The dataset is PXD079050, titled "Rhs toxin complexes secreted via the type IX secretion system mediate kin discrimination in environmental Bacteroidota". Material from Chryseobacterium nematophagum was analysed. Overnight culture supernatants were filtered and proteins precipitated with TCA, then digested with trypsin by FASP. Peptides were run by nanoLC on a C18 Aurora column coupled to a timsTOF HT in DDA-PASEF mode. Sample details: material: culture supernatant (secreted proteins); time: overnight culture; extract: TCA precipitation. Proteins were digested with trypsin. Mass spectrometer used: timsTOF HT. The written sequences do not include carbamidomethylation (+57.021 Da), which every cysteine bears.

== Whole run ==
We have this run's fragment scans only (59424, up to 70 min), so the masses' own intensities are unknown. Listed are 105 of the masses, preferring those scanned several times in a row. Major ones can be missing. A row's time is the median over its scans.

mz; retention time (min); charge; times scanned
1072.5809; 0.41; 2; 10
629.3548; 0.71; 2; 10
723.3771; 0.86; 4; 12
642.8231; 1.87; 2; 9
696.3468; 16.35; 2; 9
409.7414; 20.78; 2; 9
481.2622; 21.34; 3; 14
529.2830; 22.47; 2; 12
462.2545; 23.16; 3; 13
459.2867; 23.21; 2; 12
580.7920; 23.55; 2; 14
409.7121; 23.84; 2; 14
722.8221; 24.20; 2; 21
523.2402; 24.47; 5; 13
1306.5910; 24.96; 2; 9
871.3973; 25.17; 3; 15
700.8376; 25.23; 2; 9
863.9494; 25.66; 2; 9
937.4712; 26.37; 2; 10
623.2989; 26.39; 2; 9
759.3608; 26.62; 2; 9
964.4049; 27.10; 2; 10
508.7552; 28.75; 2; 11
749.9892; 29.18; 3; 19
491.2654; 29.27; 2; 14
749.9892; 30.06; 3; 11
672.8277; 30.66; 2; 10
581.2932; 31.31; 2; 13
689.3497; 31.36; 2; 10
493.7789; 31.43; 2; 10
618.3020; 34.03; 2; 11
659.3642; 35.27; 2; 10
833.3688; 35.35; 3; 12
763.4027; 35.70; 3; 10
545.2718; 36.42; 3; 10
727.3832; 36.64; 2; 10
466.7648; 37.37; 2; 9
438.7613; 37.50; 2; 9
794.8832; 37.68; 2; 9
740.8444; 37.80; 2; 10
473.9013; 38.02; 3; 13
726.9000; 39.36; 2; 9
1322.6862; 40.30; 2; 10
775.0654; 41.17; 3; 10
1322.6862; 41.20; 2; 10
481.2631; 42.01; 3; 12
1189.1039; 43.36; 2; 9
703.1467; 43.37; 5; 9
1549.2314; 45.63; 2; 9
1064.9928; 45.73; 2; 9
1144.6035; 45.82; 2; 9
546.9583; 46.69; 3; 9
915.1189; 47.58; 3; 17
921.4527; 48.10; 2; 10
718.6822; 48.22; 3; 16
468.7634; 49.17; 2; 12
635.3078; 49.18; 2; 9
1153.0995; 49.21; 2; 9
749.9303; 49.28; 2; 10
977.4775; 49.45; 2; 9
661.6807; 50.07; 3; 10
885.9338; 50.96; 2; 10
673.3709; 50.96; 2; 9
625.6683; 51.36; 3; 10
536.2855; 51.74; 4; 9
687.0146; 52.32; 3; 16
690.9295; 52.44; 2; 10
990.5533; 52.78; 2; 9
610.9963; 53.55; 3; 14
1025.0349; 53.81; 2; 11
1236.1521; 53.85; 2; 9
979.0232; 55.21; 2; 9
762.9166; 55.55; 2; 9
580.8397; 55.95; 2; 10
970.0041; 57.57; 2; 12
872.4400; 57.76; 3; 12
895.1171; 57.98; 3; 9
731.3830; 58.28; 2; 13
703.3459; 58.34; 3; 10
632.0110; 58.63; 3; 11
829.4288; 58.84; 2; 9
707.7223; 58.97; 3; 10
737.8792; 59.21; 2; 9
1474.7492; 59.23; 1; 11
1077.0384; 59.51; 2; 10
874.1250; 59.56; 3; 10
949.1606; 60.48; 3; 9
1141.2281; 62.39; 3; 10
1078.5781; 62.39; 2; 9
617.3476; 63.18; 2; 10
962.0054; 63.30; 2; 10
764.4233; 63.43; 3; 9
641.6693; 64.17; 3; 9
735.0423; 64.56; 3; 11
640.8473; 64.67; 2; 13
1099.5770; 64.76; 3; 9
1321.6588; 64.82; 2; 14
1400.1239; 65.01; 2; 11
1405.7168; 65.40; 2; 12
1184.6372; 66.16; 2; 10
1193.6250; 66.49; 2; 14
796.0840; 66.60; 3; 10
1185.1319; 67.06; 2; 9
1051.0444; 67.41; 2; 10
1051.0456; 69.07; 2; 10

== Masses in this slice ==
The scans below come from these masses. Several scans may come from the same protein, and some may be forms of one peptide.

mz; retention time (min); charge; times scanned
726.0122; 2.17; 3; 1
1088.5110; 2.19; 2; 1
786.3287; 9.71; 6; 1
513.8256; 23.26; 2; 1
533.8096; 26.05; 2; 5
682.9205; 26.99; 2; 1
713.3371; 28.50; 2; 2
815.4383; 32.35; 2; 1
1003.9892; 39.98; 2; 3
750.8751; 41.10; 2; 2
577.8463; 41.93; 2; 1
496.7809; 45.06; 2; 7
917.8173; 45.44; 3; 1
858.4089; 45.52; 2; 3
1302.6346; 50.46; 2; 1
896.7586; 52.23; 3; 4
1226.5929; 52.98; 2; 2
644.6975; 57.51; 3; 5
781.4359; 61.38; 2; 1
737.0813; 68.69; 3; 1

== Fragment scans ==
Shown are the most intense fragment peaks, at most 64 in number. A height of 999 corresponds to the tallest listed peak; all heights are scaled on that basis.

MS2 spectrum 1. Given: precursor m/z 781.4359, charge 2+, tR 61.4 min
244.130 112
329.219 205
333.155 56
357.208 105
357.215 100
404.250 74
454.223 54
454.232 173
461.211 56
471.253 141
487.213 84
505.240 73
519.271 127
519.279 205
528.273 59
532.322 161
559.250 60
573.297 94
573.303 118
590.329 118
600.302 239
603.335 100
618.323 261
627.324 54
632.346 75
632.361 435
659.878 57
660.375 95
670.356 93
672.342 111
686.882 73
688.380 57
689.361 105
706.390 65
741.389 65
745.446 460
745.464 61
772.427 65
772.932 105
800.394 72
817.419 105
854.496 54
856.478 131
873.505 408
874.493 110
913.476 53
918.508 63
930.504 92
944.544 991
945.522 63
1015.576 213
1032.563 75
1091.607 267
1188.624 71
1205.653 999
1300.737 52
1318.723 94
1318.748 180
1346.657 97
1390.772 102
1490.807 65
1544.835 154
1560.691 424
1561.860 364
Assigned peaks: 404.250 [y4]; 519.279 [y5 +D]; 632.361 [y6 +L]; 745.446 [y7 +L]; 873.505 [y8 +Q]; 944.544 [y9 +A]; 1091.607 [y10 +F]; 1205.653 [y11 +N]; 603.335 [y11^2]; 1318.748 [y12 +I]; 659.878 [y12^2]; 1490.807 [y14 +TA]; 244.130 [b3 +ATA]; 357.215 [b4 +I]; 471.253 [b5 +N]; 618.323 [b6 +F]; 689.361 [b7 +A]; 817.419 [b8 +Q]; 930.504 [b9 +L]; 856.478 [y8-17]; 1188.624 [y11-17]; 1300.737 [y12-18]; 686.882 [y13-17^2]; 454.232 [b5-17]; 672.342 [b7-17]; 800.394 [b8-17]; 913.476 [b9-17]; 329.219 [a4]; 590.329 [a6]; 772.427 [parent-18^2]; 1561.860 [parent]; 333.155 [int NFA]; 772.932 [parent-18^2 isotope]
Hits:
  ATAINFAQLLDSVAK (0.99)

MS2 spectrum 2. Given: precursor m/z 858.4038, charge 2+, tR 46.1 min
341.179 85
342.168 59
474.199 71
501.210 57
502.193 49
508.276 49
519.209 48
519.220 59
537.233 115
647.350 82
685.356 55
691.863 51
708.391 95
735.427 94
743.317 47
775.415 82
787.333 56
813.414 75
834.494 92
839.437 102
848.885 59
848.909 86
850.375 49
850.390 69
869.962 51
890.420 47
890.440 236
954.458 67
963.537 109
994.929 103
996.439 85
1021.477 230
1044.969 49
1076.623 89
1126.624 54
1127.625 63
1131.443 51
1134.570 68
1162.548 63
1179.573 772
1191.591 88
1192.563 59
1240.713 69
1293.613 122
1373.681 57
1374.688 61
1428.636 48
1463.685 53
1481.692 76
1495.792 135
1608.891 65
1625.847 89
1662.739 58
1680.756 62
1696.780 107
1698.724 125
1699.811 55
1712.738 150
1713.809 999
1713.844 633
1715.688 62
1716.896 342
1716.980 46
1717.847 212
Assigned peaks: 508.276 [y4]; 708.391 [y6 +SL]; 839.437 [y7 +M]; 954.458 [y8 +D]; 1179.573 [y10 +PQ]; 1293.613 [y11 +N]; 1481.692 [y13 +TS]; 537.233 [b5]; 1162.548 [y10-17]; 1463.685 [y13-18]; 519.220 [b5-18]
Hits:
  FSTSNPQDMSLDVFK (0.99)

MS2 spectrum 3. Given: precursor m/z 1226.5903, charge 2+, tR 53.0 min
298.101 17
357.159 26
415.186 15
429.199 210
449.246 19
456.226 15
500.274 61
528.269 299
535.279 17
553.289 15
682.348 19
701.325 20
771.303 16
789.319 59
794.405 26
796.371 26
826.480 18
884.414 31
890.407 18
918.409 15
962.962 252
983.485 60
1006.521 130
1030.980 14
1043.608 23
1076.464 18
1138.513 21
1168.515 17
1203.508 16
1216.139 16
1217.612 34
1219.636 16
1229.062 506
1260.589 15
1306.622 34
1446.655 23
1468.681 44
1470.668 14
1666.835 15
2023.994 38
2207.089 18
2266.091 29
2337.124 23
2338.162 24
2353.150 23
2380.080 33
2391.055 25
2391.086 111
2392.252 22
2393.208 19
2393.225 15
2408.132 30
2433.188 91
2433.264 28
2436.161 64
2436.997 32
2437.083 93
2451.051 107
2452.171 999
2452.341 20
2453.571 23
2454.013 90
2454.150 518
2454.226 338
Assigned peaks: 535.279 [y5]; 682.348 [y6 +F]; 796.371 [y7 +N]; 1006.521 [y9 +PL]; 1306.622 [y13]; 962.962 [y18^2]; 2023.994 [y19 +V]; 2266.091 [y21 +EL]; 2337.124 [y22 +A]; 429.199 [b4]; 528.269 [b5 +V]; 884.414 [b8 +PCV]; 983.485 [b9 +V]; 1260.589 [b12 +YGG]; 1446.655 [b14 +GE]; 298.101 [b3-18]; 500.274 [a5]; 2452.171 [parent]; 357.159 [int VPC]; 456.226 [int VPCV]
Hits:
  DAELVPCVVYGGGEPLNFSATEK (0.99)

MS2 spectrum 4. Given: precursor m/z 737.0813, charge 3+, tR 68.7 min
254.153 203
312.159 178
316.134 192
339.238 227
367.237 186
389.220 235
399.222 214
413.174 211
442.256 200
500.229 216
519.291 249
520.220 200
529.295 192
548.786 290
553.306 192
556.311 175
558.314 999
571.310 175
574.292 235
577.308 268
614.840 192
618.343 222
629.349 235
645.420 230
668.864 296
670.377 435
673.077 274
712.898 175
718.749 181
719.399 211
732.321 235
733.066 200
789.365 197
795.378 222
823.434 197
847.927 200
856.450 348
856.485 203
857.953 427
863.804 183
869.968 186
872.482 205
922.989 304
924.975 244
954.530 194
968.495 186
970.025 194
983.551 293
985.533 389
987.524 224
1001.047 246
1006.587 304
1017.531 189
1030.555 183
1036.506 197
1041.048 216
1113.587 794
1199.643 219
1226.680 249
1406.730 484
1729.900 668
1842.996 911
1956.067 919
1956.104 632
Assigned peaks: 558.314 [y4]; 629.349 [y5 +A]; 856.485 [y7 +NL]; 985.533 [y8 +E]; 1113.587 [y9 +Q]; 1226.680 [y10 +L]; 670.377 [y11^2 +I]; 1729.900 [y14 +QDF]; 1842.996 [y15 +L]; 1956.067 [y16 +L]; 254.153 [b3 +GPV]; 367.237 [b4 +L]; 983.551 [b9]; 968.495 [y8-17]; 548.786 [y9-17^2]; 856.450 [y14-18^2]; 970.025 [y16-17^2]; 339.238 [a4]
Hits:
  GPVLLQDFILQENLAHFVR (0.99)

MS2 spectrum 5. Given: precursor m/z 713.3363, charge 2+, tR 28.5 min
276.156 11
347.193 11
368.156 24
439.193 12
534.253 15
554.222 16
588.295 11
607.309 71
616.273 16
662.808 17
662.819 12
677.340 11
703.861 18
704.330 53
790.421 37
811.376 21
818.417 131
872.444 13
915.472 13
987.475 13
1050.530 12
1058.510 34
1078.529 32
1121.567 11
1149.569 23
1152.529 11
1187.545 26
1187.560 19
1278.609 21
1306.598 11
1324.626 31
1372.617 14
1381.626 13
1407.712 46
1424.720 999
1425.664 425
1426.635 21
Assigned peaks: no assignments
Hits: no confident match
A peptide near this m/z would explain some peaks: ERFNSALPYAEK [z=2] - 276.156 [y2]; 347.193 [y3]; 607.309 [y5]; 818.417 [b7]; 915.472 [b8]; 1078.529 [b9]; 1149.569 [b10]; 1278.609 [b11]

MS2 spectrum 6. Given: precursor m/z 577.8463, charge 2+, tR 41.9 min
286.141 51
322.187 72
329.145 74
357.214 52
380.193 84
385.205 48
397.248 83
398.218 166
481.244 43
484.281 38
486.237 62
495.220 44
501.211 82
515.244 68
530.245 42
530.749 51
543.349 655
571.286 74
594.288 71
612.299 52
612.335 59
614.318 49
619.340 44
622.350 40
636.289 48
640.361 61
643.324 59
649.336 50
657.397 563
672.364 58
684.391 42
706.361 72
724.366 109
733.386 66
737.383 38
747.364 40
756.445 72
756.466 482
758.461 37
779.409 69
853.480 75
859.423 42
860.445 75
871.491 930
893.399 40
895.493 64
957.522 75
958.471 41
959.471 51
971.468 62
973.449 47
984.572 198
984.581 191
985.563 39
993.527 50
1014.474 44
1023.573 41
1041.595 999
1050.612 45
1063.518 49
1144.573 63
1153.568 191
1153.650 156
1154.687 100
Assigned peaks: 543.349 [y5]; 657.397 [y6 +N]; 756.466 [y7 +V]; 871.491 [y8 +D]; 984.572 [y9 +L]; 1041.595 [y10 +G]; 612.335 [b6]; 895.493 [b9 +PSV]; 640.361 [y6-17]; 853.480 [y8-18]; 484.281 [y9-17^2]; 1023.573 [y10-18]; 1154.687 [parent]; 286.141 [int GLD]; 329.145 [int DVN]; 397.248 [int PSVL]
Hits:
  IGLDVNPSVLK (0.99)

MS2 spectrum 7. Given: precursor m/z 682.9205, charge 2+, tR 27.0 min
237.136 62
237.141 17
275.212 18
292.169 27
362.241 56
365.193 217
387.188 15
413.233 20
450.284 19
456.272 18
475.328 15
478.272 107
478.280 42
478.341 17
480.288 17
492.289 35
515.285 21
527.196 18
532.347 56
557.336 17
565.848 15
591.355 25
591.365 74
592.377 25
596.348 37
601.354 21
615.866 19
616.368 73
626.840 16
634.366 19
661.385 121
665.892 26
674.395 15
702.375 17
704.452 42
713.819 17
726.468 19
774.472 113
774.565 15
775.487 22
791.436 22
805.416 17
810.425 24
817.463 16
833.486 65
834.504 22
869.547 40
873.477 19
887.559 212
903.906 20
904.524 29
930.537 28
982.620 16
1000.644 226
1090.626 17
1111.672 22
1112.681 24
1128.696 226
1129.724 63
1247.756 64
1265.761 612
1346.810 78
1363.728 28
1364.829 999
Assigned peaks: 275.212 [y2 +KK]; 362.241 [y3 +S]; 475.328 [y4 +I]; 532.347 [y5 +G]; 661.385 [y6 +E]; 774.472 [y7 +I]; 887.559 [y8 +L]; 1000.644 [y9 +I]; 1128.696 [y10 +Q]; 1265.761 [y11 +H]; 237.136 [b2 +VH]; 365.193 [b3 +Q]; 478.280 [b4 +I]; 591.365 [b5 +L]; 704.452 [b6 +I]; 833.486 [b7 +E]; 1090.626 [b10 +GIS]; 869.547 [y8-18]; 982.620 [y9-18]; 1111.672 [y10-17]; 1247.756 [y11-18]; 873.477 [b8-17]; 601.354 [b11-17^2]; 450.284 [a4]; 674.395 [parent-17^2]; 1364.829 [parent]; 387.188 [int EGIS]; 1112.681 [y10-17 isotope]
Hits:
  VHQILIEGISKK (0.99)

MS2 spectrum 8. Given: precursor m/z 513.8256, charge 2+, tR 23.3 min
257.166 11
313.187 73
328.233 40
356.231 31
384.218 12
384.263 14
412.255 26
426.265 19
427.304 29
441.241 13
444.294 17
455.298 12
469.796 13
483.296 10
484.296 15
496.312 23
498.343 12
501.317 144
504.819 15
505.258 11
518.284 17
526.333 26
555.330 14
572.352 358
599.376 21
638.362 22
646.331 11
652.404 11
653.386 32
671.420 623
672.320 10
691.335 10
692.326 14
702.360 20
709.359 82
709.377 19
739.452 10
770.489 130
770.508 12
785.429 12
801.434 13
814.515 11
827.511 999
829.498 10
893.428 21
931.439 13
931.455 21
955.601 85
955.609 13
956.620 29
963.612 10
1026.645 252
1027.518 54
Assigned peaks: 444.294 [y4]; 501.317 [y5 +G]; 572.352 [y6 +A]; 671.420 [y7 +V]; 770.489 [y8 +V]; 827.511 [y9 +G]; 955.601 [y10 +K]; 257.166 [b3 +AKG]; 356.231 [b4 +V]; 455.298 [b5 +V]; 526.333 [b6 +A]; 739.452 [b9 +GGV]; 484.296 [y5-17]; 555.330 [y6-17]; 469.796 [y10-17^2]; 328.233 [a4]; 427.304 [a5]; 498.343 [a6]; 504.819 [parent-18^2]; 1026.645 [parent]; 384.263 [int KGVV]
Hits:
  AKGVVAGGVLR (0.99)

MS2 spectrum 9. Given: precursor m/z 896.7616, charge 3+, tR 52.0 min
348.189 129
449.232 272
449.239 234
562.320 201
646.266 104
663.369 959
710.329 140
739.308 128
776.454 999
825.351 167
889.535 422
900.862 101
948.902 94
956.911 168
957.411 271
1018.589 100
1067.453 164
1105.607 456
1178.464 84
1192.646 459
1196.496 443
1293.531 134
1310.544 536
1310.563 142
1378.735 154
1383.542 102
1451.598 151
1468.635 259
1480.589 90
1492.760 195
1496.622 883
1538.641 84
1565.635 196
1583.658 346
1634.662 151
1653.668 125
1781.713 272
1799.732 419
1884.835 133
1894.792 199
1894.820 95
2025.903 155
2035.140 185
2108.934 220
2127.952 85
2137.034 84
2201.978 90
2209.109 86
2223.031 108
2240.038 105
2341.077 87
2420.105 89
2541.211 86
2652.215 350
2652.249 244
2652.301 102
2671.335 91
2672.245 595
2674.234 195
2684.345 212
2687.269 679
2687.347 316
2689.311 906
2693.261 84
Assigned peaks: 348.189 [y3 +NSK]; 449.232 [y4 +T]; 562.320 [y5 +L]; 663.369 [y6 +T]; 776.454 [y7 +L]; 889.535 [y8 +I]; 1018.589 [y9 +E]; 1105.607 [y10 +S]; 1192.646 [y11 +S]; 1378.735 [y12 +W]; 1492.760 [y13 +N]; 2137.034 [y20]; 710.329 [b6]; 825.351 [b7 +D]; 1067.453 [b10 +AGN]; 1196.496 [b11 +E]; 1310.544 [b12 +N]; 1496.622 [b13 +W]; 1583.658 [b14 +S]; 1799.732 [b16 +SE]; 956.911 [b17^2 +I]; 2025.903 [b18 +L]; 2240.038 [b20 +TL]; 2341.077 [b21 +T]; 2420.105 [y22-18]; 1293.531 [b12-17]; 1565.635 [b14-18]; 1653.668 [b15-17]; 1781.713 [b16-18]; 1894.792 [b17-18]; 2108.934 [b19-18]; 2223.031 [b20-17]; 1468.635 [a13]; 957.411 [b17^2 isotope]
Hits:
  IHWDSADAGNENWSSEILTLTNSK (0.99)

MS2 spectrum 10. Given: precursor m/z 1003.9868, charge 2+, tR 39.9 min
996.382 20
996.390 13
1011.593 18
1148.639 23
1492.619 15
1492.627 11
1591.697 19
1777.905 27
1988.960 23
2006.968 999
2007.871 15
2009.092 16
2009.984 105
Assigned peaks: 1011.593 [y10]; 1148.639 [y11 +H]; 1777.905 [y16]; 996.390 [b8]; 1492.619 [b13]; 1591.697 [b14 +V]; 2006.968 [parent]
Hits:
  NDSYTFMHPDNAVVVAVK (0.90)

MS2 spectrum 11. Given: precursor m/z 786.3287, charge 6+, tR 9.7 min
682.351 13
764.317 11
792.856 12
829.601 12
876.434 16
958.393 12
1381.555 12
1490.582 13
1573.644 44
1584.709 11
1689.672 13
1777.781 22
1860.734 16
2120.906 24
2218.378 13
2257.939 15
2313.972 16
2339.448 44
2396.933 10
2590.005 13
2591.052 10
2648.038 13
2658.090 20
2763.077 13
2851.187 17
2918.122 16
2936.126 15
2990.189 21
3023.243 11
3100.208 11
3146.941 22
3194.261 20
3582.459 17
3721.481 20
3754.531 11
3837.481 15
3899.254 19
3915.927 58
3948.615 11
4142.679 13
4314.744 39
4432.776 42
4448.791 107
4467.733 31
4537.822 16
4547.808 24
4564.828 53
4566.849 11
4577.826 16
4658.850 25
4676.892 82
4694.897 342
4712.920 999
Assigned peaks: no assignments
Hits: none found

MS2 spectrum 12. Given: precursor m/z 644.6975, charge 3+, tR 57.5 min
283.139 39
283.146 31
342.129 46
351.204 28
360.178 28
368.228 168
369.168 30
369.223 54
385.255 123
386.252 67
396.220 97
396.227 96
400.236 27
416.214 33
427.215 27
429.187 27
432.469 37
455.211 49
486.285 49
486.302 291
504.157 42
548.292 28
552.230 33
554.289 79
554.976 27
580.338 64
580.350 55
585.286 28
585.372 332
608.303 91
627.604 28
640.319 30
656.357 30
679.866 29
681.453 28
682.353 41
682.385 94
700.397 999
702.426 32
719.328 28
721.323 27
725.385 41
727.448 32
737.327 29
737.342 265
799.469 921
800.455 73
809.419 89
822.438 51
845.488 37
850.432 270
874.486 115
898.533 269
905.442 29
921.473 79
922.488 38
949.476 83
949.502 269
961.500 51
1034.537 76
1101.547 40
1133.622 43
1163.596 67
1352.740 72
Assigned peaks: 385.255 [y3 +PLR]; 486.302 [y4 +T]; 585.372 [y5 +V]; 700.397 [y6 +D]; 799.469 [y7 +V]; 400.236 [y7^2]; 898.533 [y8 +V]; 1352.740 [y12]; 874.486 [y16^2]; 580.350 [b6]; 921.473 [b9 +PDE]; 1034.537 [b10 +I]; 1133.622 [b11 +V]; 368.228 [y3-17]; 682.385 [y6-18]; 283.139 [int PAN]; 342.129 [int PDE]; 396.220 [int IPAN]; 455.211 [int LPDE]; 608.303 [int PANLPD]
Hits:
  AIPANLPDEIVVDVTPLR (0.99)

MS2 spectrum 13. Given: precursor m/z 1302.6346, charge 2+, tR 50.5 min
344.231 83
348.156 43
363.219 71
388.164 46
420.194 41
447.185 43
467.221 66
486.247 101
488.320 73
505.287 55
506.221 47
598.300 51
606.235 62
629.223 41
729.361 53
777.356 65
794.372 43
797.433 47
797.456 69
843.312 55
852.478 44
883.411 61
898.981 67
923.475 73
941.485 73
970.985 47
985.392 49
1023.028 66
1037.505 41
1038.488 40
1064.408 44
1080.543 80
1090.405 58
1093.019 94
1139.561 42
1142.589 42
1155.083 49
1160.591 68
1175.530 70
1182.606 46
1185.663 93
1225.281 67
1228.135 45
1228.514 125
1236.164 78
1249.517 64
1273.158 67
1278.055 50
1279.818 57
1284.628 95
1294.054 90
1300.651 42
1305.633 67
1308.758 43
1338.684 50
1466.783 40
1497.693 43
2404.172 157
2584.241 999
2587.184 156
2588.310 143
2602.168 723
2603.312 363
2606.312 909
Assigned peaks: no assignments
Hits: none found

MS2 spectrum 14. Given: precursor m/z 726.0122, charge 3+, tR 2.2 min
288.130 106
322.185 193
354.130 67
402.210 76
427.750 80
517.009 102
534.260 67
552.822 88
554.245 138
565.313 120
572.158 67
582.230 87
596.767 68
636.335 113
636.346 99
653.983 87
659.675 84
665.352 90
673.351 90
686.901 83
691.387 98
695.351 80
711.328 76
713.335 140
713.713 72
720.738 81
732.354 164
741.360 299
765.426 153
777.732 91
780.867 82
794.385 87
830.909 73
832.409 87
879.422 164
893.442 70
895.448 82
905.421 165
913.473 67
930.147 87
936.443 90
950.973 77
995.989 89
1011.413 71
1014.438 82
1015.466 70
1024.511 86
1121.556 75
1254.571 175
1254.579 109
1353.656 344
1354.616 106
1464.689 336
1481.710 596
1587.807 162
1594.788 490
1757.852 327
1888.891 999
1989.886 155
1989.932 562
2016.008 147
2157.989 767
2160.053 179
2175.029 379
Assigned peaks: 322.185 [y2 +FR]; 565.313 [y4 +KD]; 636.346 [y5 +A]; 893.442 [y7 +EQ]; 1254.579 [y10 +MTE]; 1353.656 [y11 +V]; 1481.710 [y12 +Q]; 741.360 [y12^2]; 1594.788 [y13 +I]; 1757.852 [y14 +Y]; 879.422 [y14^2]; 1888.891 [y15 +M]; 1989.932 [y16 +T]; 288.130 [b2 +WT]; 582.230 [b4 +MY]; 1464.689 [y12-17]; 732.354 [y12-18^2]; 936.443 [y15-17^2]; 905.421 [b7-17]; 554.245 [a4]
Hits:
  WTMYIQVMTEEQAKDFR (0.99)

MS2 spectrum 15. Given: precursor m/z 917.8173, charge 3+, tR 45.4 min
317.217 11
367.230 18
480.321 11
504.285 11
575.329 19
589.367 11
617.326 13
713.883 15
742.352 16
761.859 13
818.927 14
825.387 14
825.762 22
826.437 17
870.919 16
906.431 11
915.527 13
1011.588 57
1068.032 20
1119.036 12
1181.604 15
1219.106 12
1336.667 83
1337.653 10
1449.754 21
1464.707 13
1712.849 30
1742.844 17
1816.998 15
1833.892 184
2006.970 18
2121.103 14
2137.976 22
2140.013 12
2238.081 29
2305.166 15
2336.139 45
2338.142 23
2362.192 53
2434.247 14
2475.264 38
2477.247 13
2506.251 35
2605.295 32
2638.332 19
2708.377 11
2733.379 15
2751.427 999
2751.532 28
Assigned peaks: 317.217 [y3 +AVK]; 1011.588 [y10]; 713.883 [y13^2 +FMH]; 2006.970 [y18]; 1068.032 [y19^2 +K]; 2305.166 [y21 +GI]; 2362.192 [y22 +G]; 1181.604 [y22^2]; 2475.264 [y23 +I]; 825.762 [y23^3]; 2638.332 [y24 +Y]; 504.285 [b5]; 870.919 [b15^2]; 2137.976 [b19]; 1119.036 [b20^2 +V]; 2336.139 [b21 +V]; 2506.251 [b23 +VA]; 2605.295 [b24 +V]; 2751.427 [parent]
Hits:
  LYIGGIKNDSYTFMHPDNAVVVAVK (0.99)

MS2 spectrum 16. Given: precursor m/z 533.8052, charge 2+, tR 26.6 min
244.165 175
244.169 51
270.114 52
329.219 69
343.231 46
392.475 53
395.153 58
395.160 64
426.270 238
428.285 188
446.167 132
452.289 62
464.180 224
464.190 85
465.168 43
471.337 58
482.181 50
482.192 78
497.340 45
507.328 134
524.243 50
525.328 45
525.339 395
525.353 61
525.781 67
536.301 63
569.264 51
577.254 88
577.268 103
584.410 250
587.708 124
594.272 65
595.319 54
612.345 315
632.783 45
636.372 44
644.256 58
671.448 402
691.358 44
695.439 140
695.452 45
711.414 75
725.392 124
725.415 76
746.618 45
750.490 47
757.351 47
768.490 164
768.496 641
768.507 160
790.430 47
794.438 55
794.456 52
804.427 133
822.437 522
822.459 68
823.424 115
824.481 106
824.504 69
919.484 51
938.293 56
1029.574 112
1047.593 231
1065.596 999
Assigned peaks: 244.165 [y2 +PK]; 725.415 [y6]; 612.345 [b5]; 595.319 [b5-17]
Hits:
  [Acetyl]-SVIRNPNPK (0.40)

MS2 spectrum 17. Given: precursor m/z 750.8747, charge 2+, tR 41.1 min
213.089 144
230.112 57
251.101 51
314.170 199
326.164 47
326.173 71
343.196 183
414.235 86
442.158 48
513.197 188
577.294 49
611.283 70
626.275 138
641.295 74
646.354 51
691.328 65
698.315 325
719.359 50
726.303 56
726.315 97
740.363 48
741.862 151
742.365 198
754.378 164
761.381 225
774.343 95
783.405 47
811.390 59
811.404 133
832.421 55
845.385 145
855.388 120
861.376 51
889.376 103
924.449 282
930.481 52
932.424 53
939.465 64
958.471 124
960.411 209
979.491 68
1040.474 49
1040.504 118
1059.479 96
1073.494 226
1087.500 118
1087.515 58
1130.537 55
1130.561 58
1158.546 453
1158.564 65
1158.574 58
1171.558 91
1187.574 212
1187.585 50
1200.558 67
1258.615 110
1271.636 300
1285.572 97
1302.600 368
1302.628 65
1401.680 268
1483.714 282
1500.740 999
Assigned peaks: no assignments
Hits: not identified

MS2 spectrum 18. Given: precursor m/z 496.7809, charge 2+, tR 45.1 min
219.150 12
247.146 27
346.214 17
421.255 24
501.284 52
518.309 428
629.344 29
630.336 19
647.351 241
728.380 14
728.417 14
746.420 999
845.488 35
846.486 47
Assigned peaks: 746.420 [y6]; 845.488 [y7 +V]; 247.146 [b2 +FV]; 728.417 [y6-18]; 219.150 [a2]
Hits:
  FVIRSNEK (0.35)

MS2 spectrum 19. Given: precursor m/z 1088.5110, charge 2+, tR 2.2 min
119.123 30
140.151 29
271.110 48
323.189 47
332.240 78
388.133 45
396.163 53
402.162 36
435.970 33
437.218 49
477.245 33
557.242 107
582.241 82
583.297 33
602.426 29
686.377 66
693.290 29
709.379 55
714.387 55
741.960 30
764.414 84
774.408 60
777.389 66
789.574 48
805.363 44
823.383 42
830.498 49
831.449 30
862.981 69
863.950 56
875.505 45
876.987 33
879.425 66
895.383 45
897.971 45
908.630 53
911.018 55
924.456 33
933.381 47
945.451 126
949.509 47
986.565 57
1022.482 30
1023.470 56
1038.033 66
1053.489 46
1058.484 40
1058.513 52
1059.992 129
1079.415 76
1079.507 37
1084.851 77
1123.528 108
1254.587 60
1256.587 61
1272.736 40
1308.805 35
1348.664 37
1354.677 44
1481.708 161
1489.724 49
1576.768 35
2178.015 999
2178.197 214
The same neutral mass as scan 14, in a different charge state and at about the same time. The peaks in common include that scan's b4, y10, y12 and y14^2.
Assigned peaks: 437.218 [y3 +DFR]; 764.414 [y6 +QAK]; 1022.482 [y8 +EE]; 1123.528 [y9 +T]; 1254.587 [y10 +M]; 1481.708 [y12 +QV]; 879.425 [y14^2 +YI]; 582.241 [b4]; 823.383 [b6 +IQ]; 1053.489 [b8 +VM]; 1576.768 [y13-18]; 805.363 [b6-18]; 1079.507 [parent-18^2]
Hits:
  WTMYIQVMTEEQAKDFR (0.99)

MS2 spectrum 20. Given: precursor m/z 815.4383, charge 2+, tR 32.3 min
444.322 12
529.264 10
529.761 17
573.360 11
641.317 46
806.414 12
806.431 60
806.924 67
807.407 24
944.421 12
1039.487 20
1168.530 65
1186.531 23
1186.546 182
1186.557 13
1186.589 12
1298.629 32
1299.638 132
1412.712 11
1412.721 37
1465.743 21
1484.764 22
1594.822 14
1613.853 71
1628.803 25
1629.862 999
Assigned peaks: 444.322 [y4]; 573.360 [y5 +E]; 944.421 [b7]; 529.264 [b8^2 +L]; 1186.546 [b9 +E]; 1299.638 [b10 +L]; 1412.712 [b11 +I]; 1484.764 [y12-17]; 1039.487 [b8-18]; 1168.530 [b9-18]; 641.317 [b10-18^2]; 1465.743 [b12-18]; 806.431 [parent-18^2]; 806.924 [parent-17^2]; 1629.862 [parent]
Hits:
  QHTREEYLELIAK (0.90)

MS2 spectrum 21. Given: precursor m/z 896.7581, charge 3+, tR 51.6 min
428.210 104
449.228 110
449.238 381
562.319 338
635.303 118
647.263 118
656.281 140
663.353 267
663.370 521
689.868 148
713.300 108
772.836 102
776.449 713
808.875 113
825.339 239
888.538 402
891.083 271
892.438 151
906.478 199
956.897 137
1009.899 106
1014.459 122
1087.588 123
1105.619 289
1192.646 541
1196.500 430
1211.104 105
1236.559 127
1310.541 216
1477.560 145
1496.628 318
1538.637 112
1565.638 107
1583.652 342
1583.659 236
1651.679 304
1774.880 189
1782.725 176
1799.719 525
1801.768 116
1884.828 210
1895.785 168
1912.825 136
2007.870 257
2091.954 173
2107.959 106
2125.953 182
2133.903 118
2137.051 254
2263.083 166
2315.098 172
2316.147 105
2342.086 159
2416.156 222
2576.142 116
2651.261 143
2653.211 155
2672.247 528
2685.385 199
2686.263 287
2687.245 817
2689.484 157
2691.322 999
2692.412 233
Same precursor as scan 9 and at about the same time. The peaks in common include that scan's b16, b17^2, y4, y5, y6, y7, y10 and y11.
Assigned peaks: 449.238 [y4]; 562.319 [y5 +L]; 663.370 [y6 +T]; 776.449 [y7 +L]; 1105.619 [y10 +SEI]; 1192.646 [y11 +S]; 689.868 [y12^2 +W]; 825.339 [b7]; 1196.500 [b11]; 1310.541 [b12 +N]; 1496.628 [b13 +W]; 1583.652 [b14 +S]; 1799.719 [b16 +SE]; 1912.825 [b17 +I]; 956.897 [b17^2]; 1087.588 [y10-18]; 1774.880 [y16-18]; 647.263 [b12-17^2]; 1565.638 [b14-18]; 1782.725 [b16-17]; 1895.785 [b17-17]; 2007.870 [b18-18]; 1884.828 [a17]; 891.083 [parent-17^3]
Hits:
  IHWDSADAGNENWSSEILTLTNSK (0.90)

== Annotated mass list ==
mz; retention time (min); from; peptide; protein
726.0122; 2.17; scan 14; WTMYIQVMTEEQAKDFR; Catalase (A0A3M7LCY5)
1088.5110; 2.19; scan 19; WTMYIQVMTEEQAKDFR; Catalase (A0A3M7LCY5)
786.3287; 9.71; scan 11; unlabelled; -
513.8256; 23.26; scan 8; AKGVVAGGVLR; rplY
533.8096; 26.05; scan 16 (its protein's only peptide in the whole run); [Acetyl]-SVIRNPNPK (only a guess); Uncharacterized protein (A0A3M7TK87), if the peptide is right (rests on one peptide)
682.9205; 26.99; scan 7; VHQILIEGISKK; miaB
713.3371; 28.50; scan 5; unlabelled; -
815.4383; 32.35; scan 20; QHTREEYLELIAK; miaB
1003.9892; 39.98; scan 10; NDSYTFMHPDNAVVVAVK; rplY
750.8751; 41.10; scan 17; unlabelled; -
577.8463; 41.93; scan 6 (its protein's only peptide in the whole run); IGLDVNPSVLK; NTF2-like N-terminal transpeptidase (A0A3M7LDT8) (rests on one peptide)
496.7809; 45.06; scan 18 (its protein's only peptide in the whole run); FVIRSNEK (only a guess); ATP-dependent helicase (A0A3M7LAA2), if the peptide is right (rests on one peptide)
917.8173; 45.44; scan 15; LYIGGIKNDSYTFMHPDNAVVVAVK; rplY
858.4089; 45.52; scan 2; FSTSNPQDMSLDVFK; miaB
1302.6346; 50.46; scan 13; unlabelled; -
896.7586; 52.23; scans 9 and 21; IHWDSADAGNENWSSEILTLTNSK; Lipocalin-like domain-containing protein (A0A3M7LBG4)
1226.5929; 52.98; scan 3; DAELVPCVVYGGGEPLNFSATEK; rplY
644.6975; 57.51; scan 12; AIPANLPDEIVVDVTPLR; rplY
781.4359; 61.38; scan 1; ATAINFAQLLDSVAK; miaB
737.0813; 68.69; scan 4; GPVLLQDFILQENLAHFVR; Catalase (A0A3M7LCY5)

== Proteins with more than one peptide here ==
- Scans 1, 2, 7 and 20: 4 peptides of tRNA-2-methylthio-N(6)-dimethylallyladenosine synthase (miaB, A0A3M7LDP1). These scans cover residues 248-262, 271-285, 315-327 and 420-431 of its 476 residues.
- Scans 3, 8, 10, 12 and 15: 5 peptides of Large ribosomal subunit protein bL25 (rplY, A0A3M7LFN0). These scans cover residues 24-46, 111-121, 131-148 and 153-177 of its 211 residues.
- Scans 4, 14 and 19: 2 peptides of Catalase (D1632_00900, A0A3M7LCY5). These scans cover residues 27-45 and 256-272 of its 495 residues.